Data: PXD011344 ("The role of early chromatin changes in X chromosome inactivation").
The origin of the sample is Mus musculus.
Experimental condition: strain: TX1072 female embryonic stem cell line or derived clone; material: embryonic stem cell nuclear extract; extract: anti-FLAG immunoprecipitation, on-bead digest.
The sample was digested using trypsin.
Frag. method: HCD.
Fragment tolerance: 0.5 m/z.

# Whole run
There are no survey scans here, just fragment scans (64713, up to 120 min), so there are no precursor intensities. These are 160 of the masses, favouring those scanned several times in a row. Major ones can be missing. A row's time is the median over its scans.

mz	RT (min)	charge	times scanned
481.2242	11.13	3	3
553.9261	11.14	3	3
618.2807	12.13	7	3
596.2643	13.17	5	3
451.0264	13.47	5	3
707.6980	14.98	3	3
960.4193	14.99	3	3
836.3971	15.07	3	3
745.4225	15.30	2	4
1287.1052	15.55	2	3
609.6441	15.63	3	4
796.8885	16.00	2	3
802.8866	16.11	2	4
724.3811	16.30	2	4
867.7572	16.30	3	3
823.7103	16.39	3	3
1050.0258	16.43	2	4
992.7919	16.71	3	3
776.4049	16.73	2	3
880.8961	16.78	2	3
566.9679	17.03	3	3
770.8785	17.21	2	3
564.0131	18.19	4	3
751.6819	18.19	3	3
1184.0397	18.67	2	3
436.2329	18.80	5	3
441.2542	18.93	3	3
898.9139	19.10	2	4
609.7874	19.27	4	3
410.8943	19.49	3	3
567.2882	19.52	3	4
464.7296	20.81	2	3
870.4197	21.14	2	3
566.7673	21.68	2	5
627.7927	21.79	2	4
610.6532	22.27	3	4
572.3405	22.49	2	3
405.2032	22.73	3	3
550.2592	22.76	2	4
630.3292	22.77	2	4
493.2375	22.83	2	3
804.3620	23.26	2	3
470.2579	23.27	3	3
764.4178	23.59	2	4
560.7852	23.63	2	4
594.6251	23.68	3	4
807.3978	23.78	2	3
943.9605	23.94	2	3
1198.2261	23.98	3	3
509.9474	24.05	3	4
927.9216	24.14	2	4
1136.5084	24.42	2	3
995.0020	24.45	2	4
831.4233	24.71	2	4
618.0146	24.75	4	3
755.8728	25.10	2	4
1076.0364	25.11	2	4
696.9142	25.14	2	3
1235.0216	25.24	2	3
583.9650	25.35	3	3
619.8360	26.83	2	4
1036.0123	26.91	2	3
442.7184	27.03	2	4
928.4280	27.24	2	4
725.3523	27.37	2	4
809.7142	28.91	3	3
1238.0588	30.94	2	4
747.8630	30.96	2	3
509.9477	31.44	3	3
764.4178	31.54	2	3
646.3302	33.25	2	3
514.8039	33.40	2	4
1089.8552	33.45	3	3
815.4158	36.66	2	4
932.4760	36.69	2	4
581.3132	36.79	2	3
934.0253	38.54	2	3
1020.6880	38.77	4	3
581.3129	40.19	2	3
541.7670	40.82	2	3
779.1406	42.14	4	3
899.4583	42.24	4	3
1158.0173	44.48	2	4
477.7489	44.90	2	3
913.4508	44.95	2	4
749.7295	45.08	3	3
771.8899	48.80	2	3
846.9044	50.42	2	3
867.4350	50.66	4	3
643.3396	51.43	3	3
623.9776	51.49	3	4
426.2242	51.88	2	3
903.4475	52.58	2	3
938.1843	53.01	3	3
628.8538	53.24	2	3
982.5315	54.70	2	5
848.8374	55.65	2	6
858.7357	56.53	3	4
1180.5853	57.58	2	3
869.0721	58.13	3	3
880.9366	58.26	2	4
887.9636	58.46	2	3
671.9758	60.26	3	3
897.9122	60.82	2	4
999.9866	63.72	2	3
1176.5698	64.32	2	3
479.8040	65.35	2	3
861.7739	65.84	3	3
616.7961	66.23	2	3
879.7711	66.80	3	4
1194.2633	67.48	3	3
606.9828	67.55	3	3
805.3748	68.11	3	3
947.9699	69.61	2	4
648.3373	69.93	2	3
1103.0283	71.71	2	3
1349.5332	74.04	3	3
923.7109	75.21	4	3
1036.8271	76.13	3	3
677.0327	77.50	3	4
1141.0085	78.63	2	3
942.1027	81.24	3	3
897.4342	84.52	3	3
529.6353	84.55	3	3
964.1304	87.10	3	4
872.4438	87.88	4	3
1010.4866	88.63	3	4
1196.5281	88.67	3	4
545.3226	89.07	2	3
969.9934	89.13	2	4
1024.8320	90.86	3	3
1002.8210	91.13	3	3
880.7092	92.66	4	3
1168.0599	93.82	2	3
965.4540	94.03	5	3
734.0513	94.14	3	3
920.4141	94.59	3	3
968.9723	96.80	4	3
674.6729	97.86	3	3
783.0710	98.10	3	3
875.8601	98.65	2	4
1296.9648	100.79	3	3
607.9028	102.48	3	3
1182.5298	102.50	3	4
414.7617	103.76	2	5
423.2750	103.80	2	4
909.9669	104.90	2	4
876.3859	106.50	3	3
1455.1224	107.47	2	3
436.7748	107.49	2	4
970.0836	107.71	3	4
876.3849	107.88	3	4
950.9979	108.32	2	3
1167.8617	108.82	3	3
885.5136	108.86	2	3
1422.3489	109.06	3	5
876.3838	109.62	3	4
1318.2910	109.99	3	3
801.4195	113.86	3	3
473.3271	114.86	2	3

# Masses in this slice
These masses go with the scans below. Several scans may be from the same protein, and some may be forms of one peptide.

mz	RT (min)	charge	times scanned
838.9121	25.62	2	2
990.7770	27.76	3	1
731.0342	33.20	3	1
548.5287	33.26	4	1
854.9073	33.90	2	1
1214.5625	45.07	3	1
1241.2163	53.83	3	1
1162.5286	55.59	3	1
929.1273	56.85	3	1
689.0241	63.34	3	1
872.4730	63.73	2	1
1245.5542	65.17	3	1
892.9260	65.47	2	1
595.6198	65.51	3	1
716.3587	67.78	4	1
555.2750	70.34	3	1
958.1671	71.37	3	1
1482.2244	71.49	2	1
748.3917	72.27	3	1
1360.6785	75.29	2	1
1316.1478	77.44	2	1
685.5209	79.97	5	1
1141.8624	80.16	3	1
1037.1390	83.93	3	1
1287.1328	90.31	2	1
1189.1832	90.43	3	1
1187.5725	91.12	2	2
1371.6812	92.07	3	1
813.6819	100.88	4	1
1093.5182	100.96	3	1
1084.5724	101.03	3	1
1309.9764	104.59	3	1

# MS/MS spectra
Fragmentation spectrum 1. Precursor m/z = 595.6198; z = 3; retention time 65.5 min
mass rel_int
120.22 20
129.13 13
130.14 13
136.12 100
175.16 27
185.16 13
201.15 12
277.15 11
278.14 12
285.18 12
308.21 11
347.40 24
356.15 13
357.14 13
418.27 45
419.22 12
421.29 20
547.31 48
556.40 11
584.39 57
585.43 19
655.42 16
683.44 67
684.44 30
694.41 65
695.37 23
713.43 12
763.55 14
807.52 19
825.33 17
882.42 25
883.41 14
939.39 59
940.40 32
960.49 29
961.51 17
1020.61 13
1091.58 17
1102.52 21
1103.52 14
Matched peaks: 175.16 [y1+ +R], 418.27 [y4+ +AGD], 547.31 [y5+ +E], 694.41 [y6+ +F], 825.33 [y7+ +M], 882.42 [y8+ +G], 939.39 [y9+ +G], 1102.52 [y10+ +Y], 308.21 [b3+ +HGL], 421.29 [b4+ +L], 584.39 [b5+ +Y], 683.44 [b6+ +V], 960.49 [b9+ +YGG], 1091.58 [b10+ +M], 556.40 [a5+], 655.42 [a6+], 120.22 [imm. F], 136.12 [imm. Y], 419.22 [y4+ isotope], 585.43 [b5+ isotope], 695.37 [y6+ isotope], 883.41 [y8+ isotope], 940.40 [y9+ isotope], 961.51 [b9+ isotope], 1103.52 [y10+ isotope]
Likeliest peptide: HGLLYVYGGMFEAGDR
Probability correct: 99%

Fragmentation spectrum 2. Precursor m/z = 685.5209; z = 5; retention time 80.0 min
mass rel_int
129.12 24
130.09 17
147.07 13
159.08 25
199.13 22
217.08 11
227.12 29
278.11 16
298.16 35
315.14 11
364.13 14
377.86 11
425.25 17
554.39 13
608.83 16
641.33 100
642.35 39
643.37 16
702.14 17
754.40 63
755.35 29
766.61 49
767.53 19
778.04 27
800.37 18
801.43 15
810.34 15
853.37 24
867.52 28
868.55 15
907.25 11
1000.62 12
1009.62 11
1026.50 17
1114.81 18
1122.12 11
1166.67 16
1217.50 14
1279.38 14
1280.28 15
Matched peaks: 147.07 [y1+ +K], 278.11 [y2+ +M], 425.25 [y3+ +F], 554.39 [y4+ +E], 641.33 [y5+ +S], 754.40 [y6+ +I], 377.86 [y6++], 867.52 [y7+ +L], 315.14 [b2+ +WK], 608.83 [b10++], 702.14 [b11++ +W], 766.61 [b12++ +E], 1000.62 [b16++], 1114.81 [b18++ +LD], 778.04 [b19+++ +C], 810.34 [b20+++ +P], 1279.38 [b21++ +E], 853.37 [b21+++], 129.12 [y1-H2O+], 298.16 [b2-NH3+], 159.08 [imm. W], 642.35 [y5+ isotope], 755.35 [y6+ isotope], 868.55 [y7+ isotope]
Likeliest peptide: WKGFSEEHNTWEPEKNLDCPELISEFMK
Probability correct: 99%

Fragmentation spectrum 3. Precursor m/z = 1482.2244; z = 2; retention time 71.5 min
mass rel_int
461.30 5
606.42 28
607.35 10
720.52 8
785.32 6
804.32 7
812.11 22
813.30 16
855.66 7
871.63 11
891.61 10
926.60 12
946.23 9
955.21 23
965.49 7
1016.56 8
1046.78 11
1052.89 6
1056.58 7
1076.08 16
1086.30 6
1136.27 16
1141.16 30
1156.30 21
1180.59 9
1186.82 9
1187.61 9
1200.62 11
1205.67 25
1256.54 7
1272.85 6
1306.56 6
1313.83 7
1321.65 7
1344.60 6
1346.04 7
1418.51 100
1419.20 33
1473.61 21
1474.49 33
Matched peaks: 606.42 [y4+], 1321.65 [y10+], 955.21 [y15++], 1076.08 [y17++ +LE], 926.60 [b8+], 1313.83 [b11+ +EEE], 946.23 [y15-H2O++], 785.32 [a7+], 607.35 [y4+ isotope]
Likeliest peptide: IAQLEEELEEEQSNMELLNDRFRK
Probability correct: 90%

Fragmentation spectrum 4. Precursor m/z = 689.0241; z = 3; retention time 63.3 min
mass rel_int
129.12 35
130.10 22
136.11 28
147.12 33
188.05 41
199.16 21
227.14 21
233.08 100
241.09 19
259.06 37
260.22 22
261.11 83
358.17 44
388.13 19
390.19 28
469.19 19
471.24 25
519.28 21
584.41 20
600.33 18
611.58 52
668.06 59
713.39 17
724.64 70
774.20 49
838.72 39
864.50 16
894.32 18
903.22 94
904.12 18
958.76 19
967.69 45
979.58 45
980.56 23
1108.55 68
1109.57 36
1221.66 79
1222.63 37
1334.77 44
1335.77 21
Matched peaks: 147.12 [y1+ +K], 260.22 [y2+ +I], 864.50 [y7+], 979.58 [y8+ +D], 1108.55 [y9+ +E], 1221.66 [y10+ +L], 611.58 [y10++], 1334.77 [y11+ +L], 668.06 [y11++], 724.64 [y12++ +L], 774.20 [y13++ +V], 838.72 [y14++ +E], 903.22 [y15++ +E], 967.69 [y16++ +E], 261.11 [b2+ +ME], 390.19 [b3+ +E], 519.28 [b4+ +E], 129.12 [y1-H2O+], 958.76 [y16-H2O++], 600.33 [b5-H2O+], 233.08 [a2+], 713.39 [b12-H2O++ or b6-H2O+], 980.56 [y8+ isotope], 1109.57 [y9+ isotope], 1222.63 [y10+ isotope], 1335.77 [y11+ isotope]
Likeliest peptide: MEEEVLLLEDQNSKFIK
Probability correct: 99%

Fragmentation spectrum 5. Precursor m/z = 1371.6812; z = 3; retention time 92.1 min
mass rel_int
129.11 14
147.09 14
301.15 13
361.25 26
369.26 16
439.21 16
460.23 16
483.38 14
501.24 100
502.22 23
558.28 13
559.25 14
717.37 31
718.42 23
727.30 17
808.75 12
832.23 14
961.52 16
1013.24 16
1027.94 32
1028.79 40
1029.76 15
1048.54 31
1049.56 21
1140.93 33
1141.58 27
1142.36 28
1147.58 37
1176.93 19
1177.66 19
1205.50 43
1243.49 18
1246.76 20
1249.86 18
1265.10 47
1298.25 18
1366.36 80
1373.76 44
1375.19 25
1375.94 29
Matched peaks: 147.09 [y1+ +K], 361.25 [y3+ +TI], 460.23 [y4+ +V], 559.25 [y5+ +V], 717.37 [y7+ +GT], 961.52 [y9+ +ED], 1048.54 [y10+ +S], 1147.58 [y11+ +V], 1246.76 [y12+ +V], 1027.94 [y19++], 1140.93 [y21++ +PE], 1176.93 [y22++ +A], 501.24 [b5+], 727.30 [b7+ +PE], 558.28 [b11++], 369.26 [b4-NH3+], 129.11 [y1-H2O+ or b3++], 1243.49 [b12+ or y36+++], 502.22 [b5+ isotope], 1049.56 [y10+ isotope]
Likeliest peptide: GKAEDPEGTTEQETGGSSAPEPLEVIKEVVSEDGTVVTIK
Probability correct: 99%

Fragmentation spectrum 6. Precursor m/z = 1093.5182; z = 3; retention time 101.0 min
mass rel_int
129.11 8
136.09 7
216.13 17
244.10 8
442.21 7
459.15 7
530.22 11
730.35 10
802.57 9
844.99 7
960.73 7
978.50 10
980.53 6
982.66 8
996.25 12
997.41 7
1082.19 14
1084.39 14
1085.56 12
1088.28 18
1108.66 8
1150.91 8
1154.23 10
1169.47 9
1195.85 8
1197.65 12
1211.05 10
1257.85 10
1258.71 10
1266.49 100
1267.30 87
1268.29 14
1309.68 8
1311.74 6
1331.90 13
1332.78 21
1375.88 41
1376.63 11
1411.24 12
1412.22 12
Matched peaks: 1084.39 [y9+], 1197.65 [y10+ +L], 960.73 [y16++], 996.25 [y17++ +A], 1266.49 [y22++], 1331.90 [y23++ +M], 216.13 [b2+ +NT], 459.15 [b4+ +DQ], 530.22 [b5+ +A], 442.21 [b4-NH3+], 730.35 [b7-H2O+], 1085.56 [y9+ isotope]
Likeliest peptide: NTDQASMPENTVAQKLCHLLGMNVMEFTR
Probability correct: 90%

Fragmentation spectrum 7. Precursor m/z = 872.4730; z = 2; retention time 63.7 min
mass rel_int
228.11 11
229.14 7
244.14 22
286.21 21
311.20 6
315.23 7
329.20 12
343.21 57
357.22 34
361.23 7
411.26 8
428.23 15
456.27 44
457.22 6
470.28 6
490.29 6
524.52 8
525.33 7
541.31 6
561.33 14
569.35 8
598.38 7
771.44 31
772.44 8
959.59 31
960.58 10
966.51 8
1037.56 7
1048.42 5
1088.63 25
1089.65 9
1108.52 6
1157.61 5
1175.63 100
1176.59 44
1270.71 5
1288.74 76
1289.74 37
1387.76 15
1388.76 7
Matched peaks: 361.23 [y3+ +TIK], 490.29 [y4+ +E], 561.33 [y5+ +A], 771.44 [y7+ +PI], 959.59 [y9+ +ST], 1088.63 [y10+ +E], 1175.63 [y11+ +S], 1288.74 [y12+ +I], 1387.76 [y13+ +V], 229.14 [b2+ +ID], 286.21 [b3+ +G], 357.22 [b4+ +A], 456.27 [b5+ +V], 569.35 [b6+ +I], 343.21 [y3-H2O+], 1157.61 [y11-H2O+], 1270.71 [y12-H2O+], 329.20 [a4+], 428.23 [a5+], 541.31 [a6+], 457.22 [b5+ isotope], 772.44 [y7+ isotope], 960.58 [y9+ isotope], 1089.65 [y10+ isotope], 1176.59 [y11+ isotope], 1289.74 [y12+ isotope], 1388.76 [y13+ isotope]
Likeliest peptide: IDGAVISESTPIAETIK
Probability correct: 99%

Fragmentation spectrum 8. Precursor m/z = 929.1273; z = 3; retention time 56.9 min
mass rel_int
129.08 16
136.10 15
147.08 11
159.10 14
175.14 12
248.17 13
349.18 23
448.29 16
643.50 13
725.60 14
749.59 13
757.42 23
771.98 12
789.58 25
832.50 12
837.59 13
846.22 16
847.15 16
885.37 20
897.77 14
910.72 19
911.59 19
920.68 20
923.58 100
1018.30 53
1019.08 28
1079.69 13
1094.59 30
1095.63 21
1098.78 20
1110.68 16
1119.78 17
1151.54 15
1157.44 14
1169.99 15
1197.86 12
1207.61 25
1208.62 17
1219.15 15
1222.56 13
Matched peaks: 147.08 [y1+ +K], 248.17 [y2+ +T], 349.18 [y3+ +T], 175.14 [y3++], 448.29 [y4+ +V], 1094.59 [y10+], 1207.61 [y11+ +I], 757.42 [b6+], 885.37 [b7+ +K], 725.60 [b11++], 789.58 [b12++ +Q], 846.22 [b13++ +I], 910.72 [b14++ +E], 1018.30 [b16++ +ES], 129.08 [y1-H2O+], 1110.68 [b18-H2O++], 1119.78 [b18++ or y19-H2O++], 136.10 [imm. Y], 159.10 [imm. W], 1095.63 [y10+ isotope], 1208.62 [y11+ isotope]
Likeliest peptide: NREELDKYWSQQIEESTTVVTTK at M+1
Probability correct: 80%
Lower-ranked matches: other, 20%

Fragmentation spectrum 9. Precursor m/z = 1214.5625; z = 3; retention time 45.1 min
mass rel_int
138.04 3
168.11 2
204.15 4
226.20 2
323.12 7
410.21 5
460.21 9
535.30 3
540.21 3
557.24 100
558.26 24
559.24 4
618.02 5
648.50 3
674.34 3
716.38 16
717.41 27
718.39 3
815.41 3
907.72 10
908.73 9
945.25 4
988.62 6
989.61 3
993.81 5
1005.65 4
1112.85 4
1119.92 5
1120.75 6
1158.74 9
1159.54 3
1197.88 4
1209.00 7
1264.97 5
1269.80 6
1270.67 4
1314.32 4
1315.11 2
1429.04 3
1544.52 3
Matched peaks: 460.21 [y4+], 557.24 [y5+ +P], 1119.92 [y31+++], 535.30 [b4+], 648.50 [b5+ +I], 618.02 [b11++], 674.34 [b12++ +L], 1005.65 [b18++], 1264.97 [b23++], 1314.32 [b24++ +V], 1429.04 [b26++ +ND], 540.21 [y5-NH3+], 558.26 [y5+ isotope]
Likeliest peptide: RQLHIEGASLELSDDDTESKTSDVNDTQPPQSE
Probability correct: 90%

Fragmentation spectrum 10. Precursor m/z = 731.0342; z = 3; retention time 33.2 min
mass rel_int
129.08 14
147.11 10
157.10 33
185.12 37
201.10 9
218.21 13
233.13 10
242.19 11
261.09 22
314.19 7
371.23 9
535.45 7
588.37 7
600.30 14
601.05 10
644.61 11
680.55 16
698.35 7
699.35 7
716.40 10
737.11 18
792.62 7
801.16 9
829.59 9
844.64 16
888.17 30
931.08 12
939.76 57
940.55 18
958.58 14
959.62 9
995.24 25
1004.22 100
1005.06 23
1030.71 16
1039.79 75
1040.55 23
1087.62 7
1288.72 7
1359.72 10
Matched peaks: 147.11 [y1+ +K], 218.21 [y2+ +A], 644.61 [y6+], 1030.71 [y9+ +EEK], 1288.72 [y11+ +EE], 1359.72 [y12+ +A], 680.55 [y12++], 737.11 [y13++ +L], 844.64 [y15++ +SQ], 888.17 [y16++ +S], 939.76 [y17++ +C], 1004.22 [y18++ +E], 1039.79 [y19++ +A], 185.12 [b2+ +IA], 314.19 [b3+ +E], 931.08 [b17++], 129.08 [y1-H2O+], 201.10 [y2-NH3+], 995.24 [y18-H2O++], 157.10 [a2+], 801.16 [y14++ or b15-H2O++]
Likeliest peptide: IAECSSQLAEEEEKAKNLAK
Probability correct: 99%

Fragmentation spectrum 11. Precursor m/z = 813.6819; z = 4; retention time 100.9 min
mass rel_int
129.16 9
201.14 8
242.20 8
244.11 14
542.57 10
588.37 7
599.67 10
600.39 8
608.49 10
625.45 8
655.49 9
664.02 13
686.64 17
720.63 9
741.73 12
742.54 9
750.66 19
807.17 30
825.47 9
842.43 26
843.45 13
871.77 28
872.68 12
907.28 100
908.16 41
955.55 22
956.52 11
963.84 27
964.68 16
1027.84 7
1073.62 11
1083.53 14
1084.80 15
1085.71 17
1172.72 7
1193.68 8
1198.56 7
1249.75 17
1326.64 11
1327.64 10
Matched peaks: 588.37 [y5+], 1073.62 [y9+], 1172.72 [y10+ +V], 686.64 [y12++ +AQ], 750.66 [y13++ +Q], 807.17 [y14++ +L], 871.77 [y15++ +E], 907.28 [y16++ +A], 963.84 [y17++ +I], 1027.84 [y18++ +Q], 242.20 [b2+ +KL], 842.43 [b8+], 955.55 [b9+ +L], 1083.53 [b10+ +Q], 542.57 [b10++], 1198.56 [b11+ +D], 1326.64 [b12+ +Q], 664.02 [b12++], 720.63 [b13++ +I], 129.16 [y1-H2O+], 825.47 [b8-NH3+], 843.45 [b8+ isotope], 956.52 [b9+ isotope], 1327.64 [b12+ isotope]
Likeliest peptide: KLD[Dehydrated]GETTDLQDQIAELQAQVDELKVQLTK
Probability correct: 25%
Lower-ranked matches: KLDGE[Dehydrated]TTDLQDQIAELQAQVDELKVQLTK, 20%; KLDGETTD[Dehydrated]LQDQIAELQAQVDELKVQLTK, 15%; KLDGET[Dehydrated]TDLQDQIAELQAQVDELKVQLTK, 15%; other, 25%

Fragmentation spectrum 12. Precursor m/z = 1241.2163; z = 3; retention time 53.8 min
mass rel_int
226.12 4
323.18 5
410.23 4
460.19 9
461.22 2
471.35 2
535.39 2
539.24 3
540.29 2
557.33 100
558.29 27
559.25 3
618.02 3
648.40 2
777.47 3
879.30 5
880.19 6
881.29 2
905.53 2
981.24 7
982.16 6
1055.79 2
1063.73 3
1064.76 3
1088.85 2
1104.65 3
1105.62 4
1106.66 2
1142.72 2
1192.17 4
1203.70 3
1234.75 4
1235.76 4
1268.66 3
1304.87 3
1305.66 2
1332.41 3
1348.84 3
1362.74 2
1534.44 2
Matched peaks: 460.19 [y4+], 557.33 [y5+ +P], 535.39 [b4+], 648.40 [b5+ +I], 777.47 [b6+ +E], 905.53 [b8+ +GA], 1105.62 [b10+ +SL], 1234.75 [b11+ +E], 618.02 [b11++], 1203.70 [b21++], 539.24 [y5-H2O+], 1534.44 [b28-H3PO4++], 461.22 [y4+ isotope], 558.29 [y5+ isotope], 1106.66 [b10+ isotope]
Likeliest peptide: RQLHIEGASLELS[Phospho]DDDTESKTSDVNDTQPPQSE
Probability correct: 30%
Lower-ranked matches: RQLHIEGASLELSDDDTES[Phospho]KTSDVNDTQPPQSE, 25%; RQLHIEGASLELSDDDT[Phospho]ESKTSDVNDTQPPQSE, 10%; RQLHIEGASLELSDDDTESKTS[Phospho]DVNDTQPPQSE, 10%; other, 25%

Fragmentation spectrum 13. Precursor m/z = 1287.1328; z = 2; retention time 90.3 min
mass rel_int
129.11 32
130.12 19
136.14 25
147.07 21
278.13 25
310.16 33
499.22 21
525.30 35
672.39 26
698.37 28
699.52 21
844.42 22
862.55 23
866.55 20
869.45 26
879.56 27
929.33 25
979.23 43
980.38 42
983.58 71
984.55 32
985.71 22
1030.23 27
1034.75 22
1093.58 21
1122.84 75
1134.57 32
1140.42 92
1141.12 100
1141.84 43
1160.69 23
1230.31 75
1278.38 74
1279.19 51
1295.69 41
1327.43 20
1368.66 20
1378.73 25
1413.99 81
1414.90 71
Matched peaks: 147.07 [y1+ +K], 310.16 [y2+ +Y], 525.30 [y5+ +GSA], 672.39 [y6+ +F], 844.42 [y8+ +TA], 1122.84 [y21++], 698.37 [b6+], 983.58 [b9+ +GLD], 1368.66 [b13+], 129.11 [y1-H2O+], 1093.58 [b10-H2O+], 1278.38 [p-H2O++], 136.14 [imm. Y], 984.55 [b9+ isotope]
Likeliest peptide: DVDRIVGLDQVTGMTETAFGSAYK
Probability correct: 90%

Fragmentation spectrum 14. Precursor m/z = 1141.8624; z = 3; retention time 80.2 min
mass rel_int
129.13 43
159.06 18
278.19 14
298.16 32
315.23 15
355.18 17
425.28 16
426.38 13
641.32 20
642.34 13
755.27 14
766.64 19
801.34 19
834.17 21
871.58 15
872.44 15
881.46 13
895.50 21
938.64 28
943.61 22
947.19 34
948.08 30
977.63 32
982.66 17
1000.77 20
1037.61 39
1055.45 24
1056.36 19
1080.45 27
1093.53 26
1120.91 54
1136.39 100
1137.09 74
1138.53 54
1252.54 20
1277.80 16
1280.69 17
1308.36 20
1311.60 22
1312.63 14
Same neutral mass as scan 2, in a different charge state and at about the same time. Recurring here: that scan's b2+, b12++, y2+, y3+ and y5+.
Matched peaks: 278.19 [y2+ +MK], 425.28 [y3+ +F], 641.32 [y5+ +SE], 1093.53 [y9+], 1311.60 [y11+ +DC], 834.17 [y14++ +KNL], 947.19 [y16++ +PE], 1280.69 [y21++], 1037.61 [y26+++], 315.23 [b2+ +WK], 766.64 [b12++], 943.61 [b15++ +PEK], 129.13 [y1-H2O+], 298.16 [b2-NH3+], 355.18 [b3-NH3+], 1000.77 [b16++ or b25+++], 159.06 [imm. W], 1312.63 [y11+ isotope]
Likeliest peptide: WKGFSEEHNTWEPEKNLDCPELISEFMK
Probability correct: 90%

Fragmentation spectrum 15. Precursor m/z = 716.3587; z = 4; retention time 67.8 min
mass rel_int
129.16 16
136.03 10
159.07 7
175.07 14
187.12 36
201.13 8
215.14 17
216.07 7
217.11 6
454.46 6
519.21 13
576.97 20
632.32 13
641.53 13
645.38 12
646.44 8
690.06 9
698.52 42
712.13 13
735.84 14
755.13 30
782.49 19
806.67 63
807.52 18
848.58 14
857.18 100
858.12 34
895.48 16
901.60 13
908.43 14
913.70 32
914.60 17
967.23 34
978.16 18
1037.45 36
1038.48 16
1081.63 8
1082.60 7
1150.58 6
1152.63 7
Matched peaks: 175.07 [y1+ +R], 645.38 [y5+], 782.49 [y6+ +H], 895.48 [y7+ +L], 1081.63 [y9+ +SV], 1152.63 [y10+ +A], 576.97 [y10++], 641.53 [y11++ +E], 698.52 [y12++ +N], 755.13 [y13++ +L], 806.67 [y14++ +C], 857.18 [y15++ +T], 913.70 [y16++ +L], 978.16 [y17++ +E], 908.43 [b8+], 1037.45 [b9+ +E], 519.21 [b9++], 1150.58 [b10+ +L], 712.13 [p-H2O++++], 1038.48 [b9+ isotope], 1082.60 [y9+ isotope]
Likeliest peptide: FSKVEDMAELTCLNEASVLHNLKDR
Probability correct: 99%

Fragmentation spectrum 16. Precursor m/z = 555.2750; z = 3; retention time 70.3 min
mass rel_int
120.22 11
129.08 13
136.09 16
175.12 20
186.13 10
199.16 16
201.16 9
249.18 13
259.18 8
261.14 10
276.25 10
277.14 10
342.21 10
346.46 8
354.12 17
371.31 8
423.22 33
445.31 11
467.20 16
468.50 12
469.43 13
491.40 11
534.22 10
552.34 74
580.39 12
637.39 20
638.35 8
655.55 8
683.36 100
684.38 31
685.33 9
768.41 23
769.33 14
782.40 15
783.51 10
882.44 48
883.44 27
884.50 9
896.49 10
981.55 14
Matched peaks: 175.12 [y1+ +R], 276.25 [y2+ +T], 423.22 [y3+ +F], 552.34 [y4+ +E], 683.36 [y5+ +M], 342.21 [y5++], 782.40 [y6+ +V], 896.49 [y7+ +N], 354.12 [b3+ +LCH], 467.20 [b4+ +L], 580.39 [b5+ +L], 637.39 [b6+ +G], 768.41 [b7+ +M], 882.44 [b8+ +N], 981.55 [b9+ +V], 491.40 [b9++], 259.18 [y2-NH3+], 199.16 [b2-H2O+], 120.22 [imm. F], 638.35 [b6+ isotope], 684.38 [y5+ isotope], 769.33 [b7+ isotope], 883.44 [b8+ isotope]
Likeliest peptide: LCHLLGMNVMEFTR
Probability correct: 99%

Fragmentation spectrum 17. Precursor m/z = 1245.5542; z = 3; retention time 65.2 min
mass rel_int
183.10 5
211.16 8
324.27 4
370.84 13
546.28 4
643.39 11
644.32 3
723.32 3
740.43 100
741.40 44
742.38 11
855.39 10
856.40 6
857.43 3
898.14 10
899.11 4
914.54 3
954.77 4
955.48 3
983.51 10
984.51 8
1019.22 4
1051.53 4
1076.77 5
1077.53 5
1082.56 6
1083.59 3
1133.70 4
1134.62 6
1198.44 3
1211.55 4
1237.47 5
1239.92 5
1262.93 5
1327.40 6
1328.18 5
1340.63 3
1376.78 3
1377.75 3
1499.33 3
Matched peaks: 546.28 [y5+], 643.39 [y6+ +P], 740.43 [y7+ +P], 370.84 [y7++], 855.39 [y8+ +D], 983.51 [y9+ +Q], 1082.56 [y10+ +V], 1211.55 [y11+ +E], 1340.63 [y12+ +E], 914.54 [y17++], 211.16 [b2+ +LP], 324.27 [b3+ +L], 1051.53 [b9+], 1237.47 [b11+ +GE], 898.14 [b16++], 1019.22 [b18++ +LE], 1076.77 [b19++ +D], 1376.78 [b25++], 723.32 [y7-NH3+], 183.10 [a2+], 644.32 [y6+ isotope], 741.40 [y7+ isotope], 856.40 [y8+ isotope], 1083.59 [y10+ isotope]
Likeliest peptide: LPLPDDREDGELEEGELEDDGAEEVQDPPGGQER
Probability correct: 99%

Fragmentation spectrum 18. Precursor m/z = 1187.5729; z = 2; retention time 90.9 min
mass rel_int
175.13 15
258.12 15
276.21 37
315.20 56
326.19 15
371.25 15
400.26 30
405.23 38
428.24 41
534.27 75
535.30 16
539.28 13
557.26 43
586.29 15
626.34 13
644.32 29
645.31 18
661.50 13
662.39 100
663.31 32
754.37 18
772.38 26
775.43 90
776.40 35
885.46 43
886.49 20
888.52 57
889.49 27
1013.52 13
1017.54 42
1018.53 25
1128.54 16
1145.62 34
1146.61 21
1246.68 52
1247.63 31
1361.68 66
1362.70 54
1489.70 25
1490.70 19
Matched peaks: 175.13 [y1+ +R], 276.21 [y2+ +T], 405.23 [y3+ +E], 534.27 [y4+ +E], 662.39 [y5+ +Q], 775.43 [y6+ +L], 888.52 [y7+ +L], 1017.54 [y8+ +E], 1145.62 [y9+ +Q], 1246.68 [y10+ +T], 1361.68 [y11+ +D], 1489.70 [y12+ +Q], 258.12 [b3+ +DAA], 315.20 [b4+ +G], 428.24 [b5+ +L], 557.26 [b6+ +E], 644.32 [b7+ +S], 772.38 [b8+ +Q], 885.46 [b9+ +L], 1013.52 [b10+ +Q], 1128.54 [b11+ +D], 539.28 [b6-H2O+], 626.34 [b7-H2O+], 754.37 [b8-H2O+], 400.26 [a5+], 535.30 [y4+ isotope], 663.31 [y5+ isotope], 776.40 [y6+ isotope], 886.49 [b9+ isotope], 889.49 [y7+ isotope], 1018.53 [y8+ isotope], 1146.61 [y9+ isotope], 1247.63 [y10+ isotope], 1362.70 [y11+ isotope], 1490.70 [y12+ isotope]
Likeliest peptide: DAAGLESQLQDTQELLQEETR
Probability correct: 99%

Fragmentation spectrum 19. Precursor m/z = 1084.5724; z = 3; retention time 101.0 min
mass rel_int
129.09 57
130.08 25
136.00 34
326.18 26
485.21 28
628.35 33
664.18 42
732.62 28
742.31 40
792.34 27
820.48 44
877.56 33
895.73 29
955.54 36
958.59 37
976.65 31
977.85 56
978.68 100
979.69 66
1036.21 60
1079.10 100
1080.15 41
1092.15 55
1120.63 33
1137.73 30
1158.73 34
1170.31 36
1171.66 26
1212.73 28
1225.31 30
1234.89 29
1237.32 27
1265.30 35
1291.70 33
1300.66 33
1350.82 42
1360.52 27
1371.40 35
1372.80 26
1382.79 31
Matched peaks: 958.59 [y8+], 1300.66 [y11+ +QVD], 955.54 [b9+], 664.18 [b12++ +QDQ], 820.48 [b15++ +IAE], 976.65 [b18++ +LQA], 129.09 [y1-H2O+]
Likeliest peptide: KLD[Dehydrated]GETTDLQDQIAELQAQVDELKVQLTK
Probability correct: 10%
Lower-ranked matches: KLDGETTD[Dehydrated]LQDQIAELQAQVDELKVQLTK, 10%; KLDGE[Dehydrated]TTDLQDQIAELQAQVDELKVQLTK, 5%; KLDGETT[Dehydrated]DLQDQIAELQAQVDELKVQLTK, 5%; other, 70%

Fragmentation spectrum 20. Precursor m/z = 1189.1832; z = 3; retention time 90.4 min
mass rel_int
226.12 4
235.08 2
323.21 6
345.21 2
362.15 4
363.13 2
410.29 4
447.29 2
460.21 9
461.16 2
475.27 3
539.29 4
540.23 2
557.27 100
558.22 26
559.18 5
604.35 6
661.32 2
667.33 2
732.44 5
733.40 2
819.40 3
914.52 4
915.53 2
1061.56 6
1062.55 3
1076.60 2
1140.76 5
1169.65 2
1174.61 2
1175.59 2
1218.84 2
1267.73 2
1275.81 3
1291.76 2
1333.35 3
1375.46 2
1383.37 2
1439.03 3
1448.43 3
Matched peaks: 235.08 [y2+ +SE], 460.21 [y4+ +PQ], 557.27 [y5+ +P], 1333.35 [b24++], 345.21 [y3-H2O+], 539.29 [y5-H2O+], 362.15 [b3-NH3+], 604.35 [b5-NH3+], 661.32 [b6-NH3+], 732.44 [b7-NH3+], 819.40 [b8-NH3+], 1061.56 [b10-NH3+], 1174.61 [b11-NH3+], 1076.60 [b20-H3PO4++], 461.16 [y4+ isotope], 558.22 [y5+ isotope], 733.40 [b7-NH3+ isotope], 1062.55 [b10-NH3+ isotope], 1175.59 [b11-NH3+ isotope]
Likeliest peptide: QLHIEGASLELS[Phospho]DDDTESKTSDVNDTQPPQSE
Probability correct: 25%
Lower-ranked matches: QLHIEGASLELSDDDTES[Phospho]KTSDVNDTQPPQSE, 20%; QLHIEGASLELSDDDTESKTS[Phospho]DVNDTQPPQSE, 15%; QLHIEGASLELSDDDTESKT[Phospho]SDVNDTQPPQSE, 10%; other, 30%

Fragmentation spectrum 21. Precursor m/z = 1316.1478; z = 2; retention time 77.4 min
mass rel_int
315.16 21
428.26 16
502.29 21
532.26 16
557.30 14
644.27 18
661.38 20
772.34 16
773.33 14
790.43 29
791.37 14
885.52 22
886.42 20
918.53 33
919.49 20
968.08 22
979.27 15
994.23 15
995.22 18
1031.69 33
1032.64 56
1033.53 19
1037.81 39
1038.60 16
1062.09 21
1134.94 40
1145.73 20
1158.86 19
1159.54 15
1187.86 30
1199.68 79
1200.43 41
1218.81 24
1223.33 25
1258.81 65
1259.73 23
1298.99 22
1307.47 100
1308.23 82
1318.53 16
Against scan 18, the neutral mass is about 257.15 Da heavier. Recurring here: scan 18's b4+, b5+, b6+, b7+, b8+ and b9+. Moved by the same mass: scan 18's y5+ to 919.49 (y7+ here), y6+ to 1032.64 (y8+ here), y7+ to 1145.73 (y9+ here).
Matched peaks: 532.26 [y4+], 661.38 [y5+ +E], 790.43 [y6+ +E], 919.49 [y7+ +Q[Deamidated]], 1032.64 [y8+ +L], 1145.73 [y9+ +L], 1187.86 [y20++], 1223.33 [y21++ +A], 1258.81 [y22++ +A], 315.16 [b4+], 428.26 [b5+ +L], 557.30 [b6+ +E], 644.27 [b7+ +S], 772.34 [b8+ +Q], 885.52 [b9+ +L], 1307.47 [p-H2O++], 791.37 [y6+ isotope], 1033.53 [y8+ isotope]
Likeliest peptide: DAAGLESQLQDTQELLQ[Deamidated]EETRQK
Probability correct: 60%
Lower-ranked matches: DAAGLESQLQDTQELLQEETRQK at M+1, 20%; other, 20%

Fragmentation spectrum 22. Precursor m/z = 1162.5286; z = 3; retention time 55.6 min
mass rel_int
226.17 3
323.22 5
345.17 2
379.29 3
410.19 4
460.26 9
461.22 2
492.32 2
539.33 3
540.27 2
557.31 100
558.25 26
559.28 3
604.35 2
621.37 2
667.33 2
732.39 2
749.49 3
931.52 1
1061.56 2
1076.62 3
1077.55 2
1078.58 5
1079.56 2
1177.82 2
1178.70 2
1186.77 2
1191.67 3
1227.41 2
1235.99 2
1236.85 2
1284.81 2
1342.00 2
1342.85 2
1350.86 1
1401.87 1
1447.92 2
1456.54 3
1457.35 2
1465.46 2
Relative to scan 9, the neutral mass is about 156.10 Da lighter. The peaks in common include scan 9's y4+ and y5+. Moved by the same mass, divided by the ion's charge: scan 9's b4+ to 379.29 (b3+ here), b5+ to 492.32 (b4+ here), b23++ to 1186.77 (b22++ here).
Matched peaks: 460.26 [y4+], 557.31 [y5+ +P], 379.29 [b3+ +QLH], 492.32 [b4+ +I], 621.37 [b5+ +E], 749.49 [b7+ +GA], 1078.58 [b10+ +SLE], 1191.67 [b11+ +L], 1186.77 [b22++], 1465.46 [b27++], 539.33 [y5-H2O+], 1061.56 [b10-NH3+], 461.22 [y4+ isotope], 558.25 [y5+ isotope], 1079.56 [b10+ isotope]
Likeliest peptide: QLHIEGASLELSDDDTESKTSDVNDTQPPQSE
Probability correct: 90%

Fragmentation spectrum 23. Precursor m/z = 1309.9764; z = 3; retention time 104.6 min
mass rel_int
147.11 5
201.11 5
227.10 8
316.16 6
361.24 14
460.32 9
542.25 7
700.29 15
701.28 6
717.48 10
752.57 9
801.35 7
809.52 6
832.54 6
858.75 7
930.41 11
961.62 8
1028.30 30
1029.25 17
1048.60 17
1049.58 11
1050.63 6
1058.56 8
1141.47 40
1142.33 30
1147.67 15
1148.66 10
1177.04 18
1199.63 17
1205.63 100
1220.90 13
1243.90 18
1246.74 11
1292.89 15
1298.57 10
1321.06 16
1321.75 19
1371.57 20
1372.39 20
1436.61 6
Relative to scan 5, this peptide measures about 185.11 Da lighter. The peaks in common include that scan's y4+, y7+, y9+, y10+, y11+, y12+, y19++ and y22++. Shifted by that mass: that scan's b5+ to 316.16 (b3+ here), b7+ to 542.25 (b5+ here).
Matched peaks: 147.11 [y1+ +K], 361.24 [y3+ +TI], 460.32 [y4+ +V], 717.48 [y7+ +GTV], 832.54 [y8+ +D], 961.62 [y9+ +E], 1048.60 [y10+ +S], 1147.67 [y11+ +V], 1246.74 [y12+ +V], 752.57 [y14++ +KE], 858.75 [y16++ +VI], 1028.30 [y19++ +PLE], 1141.47 [y21++ +PE], 1177.04 [y22++ +A], 1321.06 [y26++], 1371.57 [y27++ +T], 201.11 [b2+ +AE], 316.16 [b3+ +D], 542.25 [b5+ +PE], 700.29 [b7+ +GT], 801.35 [b8+ +T], 930.41 [b9+ +E], 1058.56 [b10+ +Q], 701.28 [b7+ isotope], 1049.58 [y10+ isotope], 1148.66 [y11+ isotope]
Likeliest peptide: AEDPEGTTEQETGGSSAPEPLEVIKEVVSEDGTVVTIK
Probability correct: 99%

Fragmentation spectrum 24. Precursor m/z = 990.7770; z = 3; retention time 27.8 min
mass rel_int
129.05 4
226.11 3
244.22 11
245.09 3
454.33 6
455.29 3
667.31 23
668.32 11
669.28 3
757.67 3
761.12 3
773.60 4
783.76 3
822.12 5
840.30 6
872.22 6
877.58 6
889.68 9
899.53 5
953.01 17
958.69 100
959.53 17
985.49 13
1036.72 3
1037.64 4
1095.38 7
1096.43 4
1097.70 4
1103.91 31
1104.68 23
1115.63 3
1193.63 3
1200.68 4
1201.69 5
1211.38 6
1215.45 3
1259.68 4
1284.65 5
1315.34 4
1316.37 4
Matched peaks: 244.22 [y2+ +PK], 454.33 [y4+ +PL], 1037.64 [y10+], 1200.68 [y11+ +Y], 889.68 [y16++], 1103.91 [y20++], 1193.63 [b9+], 822.12 [b13++], 226.11 [y2-H2O+], 667.31 [b5-H3PO4+], 1315.34 [b23-H3PO4++], 668.32 [b5-H3PO4+ isotope]
Likeliest peptide: YRDYS[Phospho]PPYAPSHQQYSSSHNAPLPK
Probability correct: 80%
Lower-ranked matches: other, 20%

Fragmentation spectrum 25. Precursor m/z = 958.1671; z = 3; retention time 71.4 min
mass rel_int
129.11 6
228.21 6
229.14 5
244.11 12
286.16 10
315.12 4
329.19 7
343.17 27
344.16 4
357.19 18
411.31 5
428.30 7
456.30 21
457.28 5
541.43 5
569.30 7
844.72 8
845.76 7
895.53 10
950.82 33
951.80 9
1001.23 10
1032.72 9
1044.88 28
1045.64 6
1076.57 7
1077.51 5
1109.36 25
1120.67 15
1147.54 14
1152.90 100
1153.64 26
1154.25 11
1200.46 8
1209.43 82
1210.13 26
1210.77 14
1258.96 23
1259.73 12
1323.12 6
Against scan 7, this peptide measures about 1128.55 Da heavier. The peaks in common include that scan's b3+, b4+, b5+ and b6+.
Matched peaks: 1076.57 [y10+], 1147.54 [y11+ +A], 950.82 [y18++], 1001.23 [y19++ +T], 1044.88 [y20++ +S], 1109.36 [y21++ +E], 1152.90 [y22++ +S], 1209.43 [y23++ +I], 1258.96 [y24++ +V], 1323.12 [y26++ +GA], 286.16 [b3+ +IDG], 357.19 [b4+ +A], 456.30 [b5+ +V], 569.30 [b6+ +I], 343.17 [y3-NH3+], 428.30 [a5+], 541.43 [a6+], 1200.46 [y23-H2O++ or y23-NH3++], 457.28 [b5+ isotope], 1077.51 [y10+ isotope]
Likeliest peptide: IDGAVISESTPIAETIKASSNESLVANR
Probability correct: 90%

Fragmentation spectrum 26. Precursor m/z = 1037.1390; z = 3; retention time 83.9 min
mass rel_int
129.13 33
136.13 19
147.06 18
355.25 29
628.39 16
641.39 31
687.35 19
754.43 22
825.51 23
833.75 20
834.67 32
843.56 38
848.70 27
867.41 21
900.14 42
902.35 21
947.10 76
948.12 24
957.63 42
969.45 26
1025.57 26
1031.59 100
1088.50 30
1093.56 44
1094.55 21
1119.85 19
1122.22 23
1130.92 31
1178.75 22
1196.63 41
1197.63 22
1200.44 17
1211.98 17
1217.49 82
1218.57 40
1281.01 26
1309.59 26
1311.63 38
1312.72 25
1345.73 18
Compared with scan 14, this peptide measures about 314.17 Da lighter. Shared peaks include that scan's y5+, y9+, y11+, y16++ and y21++.
Matched peaks: 147.06 [y1+ +K], 641.39 [y5+], 754.43 [y6+ +I], 867.41 [y7+ +L], 1093.56 [y9+ +PE], 1196.63 [y10+ +C], 1311.63 [y11+ +D], 947.10 [y16++], 1211.98 [y20++], 1281.01 [y21++ +H], 969.45 [y24+++ +SEE], 687.35 [b6+], 902.35 [b8+ +NT], 1088.50 [b9+ +W], 1217.49 [b10+ +E], 843.56 [b14++], 900.14 [b15++ +L], 957.63 [b16++ +D], 1122.22 [b19++ +CPE], 1178.75 [b20++ +L], 129.13 [y1-H2O+], 1200.44 [b10-NH3+], 1094.55 [y9+ isotope], 1197.63 [y10+ isotope], 1218.57 [b10+ isotope], 1312.72 [y11+ isotope]
Likeliest peptide: GFSEEHNTWEPEKNLDCPELISEFMK
Probability correct: 99%

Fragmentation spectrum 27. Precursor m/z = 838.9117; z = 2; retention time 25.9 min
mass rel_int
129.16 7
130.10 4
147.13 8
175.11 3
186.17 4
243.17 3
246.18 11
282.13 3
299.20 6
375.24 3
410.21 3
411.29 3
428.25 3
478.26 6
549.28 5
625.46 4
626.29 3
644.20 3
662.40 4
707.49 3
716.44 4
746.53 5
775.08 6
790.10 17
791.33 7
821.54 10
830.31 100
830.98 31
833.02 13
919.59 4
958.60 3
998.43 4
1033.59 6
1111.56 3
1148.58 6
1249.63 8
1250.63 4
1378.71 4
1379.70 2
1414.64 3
Matched peaks: 147.13 [y1+ +K], 246.18 [y2+ +V], 375.24 [y3+ +E], 478.26 [y4+ +C], 549.28 [y5+ +A], 662.40 [y6+ +L], 919.59 [y8+ +KE], 1033.59 [y9+ +N], 1148.58 [y10+ +D], 1249.63 [y11+ +T], 625.46 [y11++], 1378.71 [y12+ +E], 746.53 [y13++ +L], 775.08 [y14++ +G], 186.17 [b2+ +QG], 299.20 [b3+ +L], 428.25 [b4+ +E], 644.20 [b6+ +TD], 716.44 [b13++], 129.16 [y1-H2O+], 282.13 [b3-NH3+], 410.21 [b4-H2O+], 411.29 [b4-NH3+], 998.43 [b9-NH3+], 1111.56 [b10-NH3+], 1414.64 [b13-NH3+], 830.31 [p-H2O++], 1250.63 [y11+ isotope], 1379.70 [y12+ isotope]
Likeliest peptide: QGLETDNKELACEVK
Probability correct: 99%

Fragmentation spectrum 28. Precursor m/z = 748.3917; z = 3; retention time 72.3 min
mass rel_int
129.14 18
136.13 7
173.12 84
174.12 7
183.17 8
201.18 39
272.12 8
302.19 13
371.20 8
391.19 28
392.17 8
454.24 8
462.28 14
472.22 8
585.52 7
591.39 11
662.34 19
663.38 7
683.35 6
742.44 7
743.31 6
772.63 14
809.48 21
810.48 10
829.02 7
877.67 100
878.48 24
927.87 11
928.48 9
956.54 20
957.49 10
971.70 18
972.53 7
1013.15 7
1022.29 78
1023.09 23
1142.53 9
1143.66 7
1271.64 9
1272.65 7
Matched peaks: 391.19 [y3+ +PFK], 462.28 [y4+ +A], 591.39 [y5+ +E], 662.34 [y6+ +A], 809.48 [y7+ +F], 956.54 [y8+ +F], 1142.53 [y10+ +SV], 1271.64 [y11+ +E], 772.63 [y14++ +SGK], 829.02 [y15++ +L], 877.67 [y16++ +P], 585.52 [y16+++], 927.87 [y17++ +T], 971.70 [y18++ +S], 1022.29 [y19++ +T], 201.18 [b2+ +SI], 302.19 [b3+ +T], 129.14 [y1-H2O+], 1013.15 [y19-H2O++], 183.17 [b2-H2O+], 371.20 [b4-H2O+], 472.22 [b5-H2O+], 683.35 [b7-NH3+], 173.12 [a2+], 742.44 [p-H2O+++], 392.17 [y3+ isotope], 663.38 [y6+ isotope], 810.48 [y7+ isotope], 957.49 [y8+ isotope], 1143.66 [y10+ isotope], 1272.65 [y11+ isotope]
Likeliest peptide: SITSTPLSGKESVFFAEAPFK
Probability correct: 99%

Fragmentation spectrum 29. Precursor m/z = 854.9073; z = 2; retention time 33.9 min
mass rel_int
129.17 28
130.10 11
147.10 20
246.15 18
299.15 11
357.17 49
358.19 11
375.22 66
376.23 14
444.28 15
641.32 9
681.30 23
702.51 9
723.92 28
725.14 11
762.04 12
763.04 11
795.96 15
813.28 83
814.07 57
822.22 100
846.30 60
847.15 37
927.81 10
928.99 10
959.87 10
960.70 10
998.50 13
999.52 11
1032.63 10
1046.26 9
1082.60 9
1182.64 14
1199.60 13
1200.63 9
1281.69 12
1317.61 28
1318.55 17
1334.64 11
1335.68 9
Compared with scan 27, the neutral mass is about 31.99 Da heavier. Recurring here: scan 27's b3+, y1+, y2+ and y3+. Shifted by that mass, divided by the ion's charge: that scan's y11+ to 1281.69, y11++ to 641.32.
Matched peaks: 147.10 [y1+ +K], 246.15 [y2+ +V], 375.22 [y3+ +E], 1281.69 [y11+], 641.32 [y11++], 299.15 [b3+ +QGL], 1199.60 [b11+], 1334.64 [b12+ +C[Dioxidation]], 129.17 [y1-H2O+], 357.17 [y3-H2O+], 998.50 [b9-NH3+], 1182.64 [b11-NH3+], 1317.61 [b12-NH3+], 846.30 [p-H2O++], 376.23 [y3+ isotope], 1200.63 [b11+ isotope], 1318.55 [b12-NH3+ isotope], 1335.68 [b12+ isotope]
Likeliest peptide: QGLETDNKELAC[Dioxidation]EVK
Probability correct: 90%

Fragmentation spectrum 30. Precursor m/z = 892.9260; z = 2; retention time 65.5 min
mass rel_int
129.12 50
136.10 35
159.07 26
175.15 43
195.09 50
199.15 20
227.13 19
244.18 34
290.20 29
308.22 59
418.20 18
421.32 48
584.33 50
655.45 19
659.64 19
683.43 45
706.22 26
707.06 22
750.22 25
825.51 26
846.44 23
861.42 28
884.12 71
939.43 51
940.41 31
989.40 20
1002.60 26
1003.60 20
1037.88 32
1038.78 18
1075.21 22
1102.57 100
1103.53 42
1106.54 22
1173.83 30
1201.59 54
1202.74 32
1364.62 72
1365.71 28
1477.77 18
Same neutral mass as scan 1, in a different charge state and at about the same time. Shared peaks include scan 1's b4+, b5+, b6+, y1+, y4+, y7+, y9+ and y10+.
Matched peaks: 175.15 [y1+ +R], 418.20 [y4+ +AGD], 825.51 [y7+ +MFE], 939.43 [y9+ +GG], 1102.57 [y10+ +Y], 1201.59 [y11+ +V], 1364.62 [y12+ +Y], 1477.77 [y13+ +L], 195.09 [b2+ +HG], 308.22 [b3+ +L], 421.32 [b4+ +L], 584.33 [b5+ +Y], 683.43 [b6+ +V], 846.44 [b7+ +Y], 655.45 [a6+], 290.20 [y2+ or b3-H2O+], 884.12 [p-H2O++], 136.10 [imm. Y], 940.41 [y9+ isotope], 1103.53 [y10+ isotope], 1202.74 [y11+ isotope], 1365.71 [y12+ isotope]
Likeliest peptide: HGLLYVYGGMFEAGDR
Probability correct: 99%

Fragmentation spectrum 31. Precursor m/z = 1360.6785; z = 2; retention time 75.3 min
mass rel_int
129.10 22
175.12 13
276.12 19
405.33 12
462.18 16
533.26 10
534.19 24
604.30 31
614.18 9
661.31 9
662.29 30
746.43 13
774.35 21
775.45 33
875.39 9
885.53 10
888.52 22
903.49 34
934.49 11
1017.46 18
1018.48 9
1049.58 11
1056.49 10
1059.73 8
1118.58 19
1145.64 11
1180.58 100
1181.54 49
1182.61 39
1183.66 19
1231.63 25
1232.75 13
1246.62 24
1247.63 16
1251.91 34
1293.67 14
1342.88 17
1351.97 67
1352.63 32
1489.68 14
Against scan 18, the neutral mass is about 346.21 Da heavier. The peaks in common include scan 18's y4+, y5+, y6+, y7+, y8+, y9+, y10+ and y12+. Shifted by that mass: scan 18's b3+ to 604.30 (b6+ here), b4+ to 661.31 (b7+ here), b5+ to 774.35 (b8+ here), b6+ to 903.49 (b9+ here), b8+ to 1118.58 (b11+ here).
Matched peaks: 175.12 [y1+ +R], 276.12 [y2+ +T], 405.33 [y3+ +E], 534.19 [y4+ +E], 662.29 [y5+ +Q], 775.45 [y6+ +L], 888.52 [y7+ +L], 1017.46 [y8+ +E], 1145.64 [y9+ +Q], 1246.62 [y10+ +T], 1489.68 [y12+ +QD], 1251.91 [y22++], 462.18 [b4+], 533.26 [b5+ +A], 604.30 [b6+ +A], 661.31 [b7+ +G], 774.35 [b8+ +L], 903.49 [b9+ +E], 1118.58 [b11+ +SQ], 1231.63 [b12+ +L], 885.53 [b9-H2O+], 746.43 [a8+], 875.39 [a9+], 1351.97 [p-H2O++], 1352.63 [p-NH3++], 1018.48 [y8+ isotope], 1232.75 [b12+ isotope], 1247.63 [y10+ isotope]
Likeliest peptide: FAKDAAGLESQLQDTQELLQEETR
Probability correct: 99%

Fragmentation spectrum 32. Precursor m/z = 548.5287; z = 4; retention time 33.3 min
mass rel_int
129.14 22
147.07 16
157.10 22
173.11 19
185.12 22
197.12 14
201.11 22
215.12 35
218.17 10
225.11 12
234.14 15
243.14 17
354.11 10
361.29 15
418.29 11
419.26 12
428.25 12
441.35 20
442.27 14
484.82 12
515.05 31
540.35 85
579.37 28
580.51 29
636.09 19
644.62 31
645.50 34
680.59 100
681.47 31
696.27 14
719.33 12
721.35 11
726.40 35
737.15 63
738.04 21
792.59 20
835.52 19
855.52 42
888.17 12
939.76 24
Same neutral mass as scan 10, at another charge and at about the same time. Recurring here: scan 10's b2+, y1+, y2+, y12++, y13++, y16++ and y17++.
Matched peaks: 147.07 [y1+ +K], 218.17 [y2+ +A], 580.51 [y10++], 680.59 [y12++ +AE], 737.15 [y13++ +L], 888.17 [y16++ +SSQ], 939.76 [y17++ +C], 185.12 [b2+ +IA], 719.33 [b7+], 129.14 [y1-H2O+], 201.11 [y2-NH3+], 428.25 [y4-NH3+], 835.52 [y15-H2O++], 157.10 [a2+], 644.62 [y6+ or y11++]
Likeliest peptide: IAECSSQLAEEEEKAKNLAK
Probability correct: 90%

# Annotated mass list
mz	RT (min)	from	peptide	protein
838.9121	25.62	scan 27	QGLETDNKELACEVK	Myh10
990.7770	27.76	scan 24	YRDYS[Phospho]PPYAPSHQQYSSSHNAPLPK (uncertain)	Zc3h4, if the peptide is right
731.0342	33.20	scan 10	IAECSSQLAEEEEKAKNLAK	Myh10
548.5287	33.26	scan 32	IAECSSQLAEEEEKAKNLAK	Myh10
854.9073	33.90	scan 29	QGLETDNKELAC[Dioxidation]EVK	Myh10
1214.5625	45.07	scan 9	RQLHIEGASLELSDDDTESKTSDVNDTQPPQSE	Myh10
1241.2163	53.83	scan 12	RQLHIEGASLELS[Phospho]DDDTESKTSDVNDTQPPQSE (only a guess)	Myh10, if the peptide is right
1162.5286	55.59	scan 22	QLHIEGASLELSDDDTESKTSDVNDTQPPQSE	Myh10
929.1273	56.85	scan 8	NREELDKYWSQQIEESTTVVTTK at M+1 (uncertain)	Krt18 (or a close relative), if the peptide is right
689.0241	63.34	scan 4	MEEEVLLLEDQNSKFIK	Myh10
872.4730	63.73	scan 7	IDGAVISESTPIAETIK	Tmpo
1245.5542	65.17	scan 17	LPLPDDREDGELEEGELEDDGAEEVQDPPGGQER	Zc3h4
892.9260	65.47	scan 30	HGLLYVYGGMFEAGDR	Klhdc4
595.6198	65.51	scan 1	HGLLYVYGGMFEAGDR	Klhdc4
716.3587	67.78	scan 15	FSKVEDMAELTCLNEASVLHNLKDR	Myh10
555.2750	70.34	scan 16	LCHLLGMNVMEFTR	Myh10
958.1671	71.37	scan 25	IDGAVISESTPIAETIKASSNESLVANR	Tmpo
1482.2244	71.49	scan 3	IAQLEEELEEEQSNMELLNDRFRK	Myh10
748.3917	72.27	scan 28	SITSTPLSGKESVFFAEAPFK	Rai14
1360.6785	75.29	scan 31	FAKDAAGLESQLQDTQELLQEETR	Myh10
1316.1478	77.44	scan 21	DAAGLESQLQDTQELLQ[Deamidated]EETRQK (uncertain)	Myh10
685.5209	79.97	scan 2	WKGFSEEHNTWEPEKNLDCPELISEFMK	Cbx5
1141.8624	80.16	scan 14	WKGFSEEHNTWEPEKNLDCPELISEFMK	Cbx5
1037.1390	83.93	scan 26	GFSEEHNTWEPEKNLDCPELISEFMK	Cbx5
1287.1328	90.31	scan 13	DVDRIVGLDQVTGMTETAFGSAYK	Myh10
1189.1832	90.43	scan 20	QLHIEGASLELS[Phospho]DDDTESKTSDVNDTQPPQSE (only a guess)	Myh10, if the peptide is right
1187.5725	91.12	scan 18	DAAGLESQLQDTQELLQEETR	Myh10
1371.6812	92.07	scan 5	GKAEDPEGTTEQETGGSSAPEPLEVIKEVVSEDGTVVTIK	Klhdc4
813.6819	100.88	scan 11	KLD[Dehydrated]GETTDLQDQIAELQAQVDELKVQLTK (only a guess)	Myh10, if the peptide is right
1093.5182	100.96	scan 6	NTDQASMPENTVAQKLCHLLGMNVMEFTR	Myh10
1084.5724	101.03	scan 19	KLD[Dehydrated]GETTDLQDQIAELQAQVDELKVQLTK (only a guess)	Myh10, if the peptide is right
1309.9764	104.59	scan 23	AEDPEGTTEQETGGSSAPEPLEVIKEVVSEDGTVVTIK	Klhdc4

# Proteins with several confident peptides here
- Scans 1, 5, 23 and 30: 3 peptides of Kelch domain-containing protein 4 (Klhdc4, Q921I2). These scans cover residues 360-399 and 441-456 of its 584 residues.
- Scans 2, 14 and 26: 2 peptides of Chromobox protein homolog 5 (Cbx5, Q61686). These scans cover residues 41-68 of its 191 residues.
- Scans 3, 4, 6, 9, 10, 13, 15, 16, 18, 21, 22, 27, 29, 31 and 32: 13 peptides of Myosin-10 (Myh10, Q61879). These scans cover residues 84-108, 366-394, 621-644, 983-999, 1008-1027, 1227-1241, 1306-1331, 1738-1761 and 1944-1976 of its 1976 residues. Scans 11, 12, 19 and 20 may belong here too.
- Scans 7 and 25: 2 peptides of Lamina-associated polypeptide 2, isoforms beta/delta/epsilon/gamma (Tmpo, Q61029). These scans cover residues 269-296 of its 452 residues.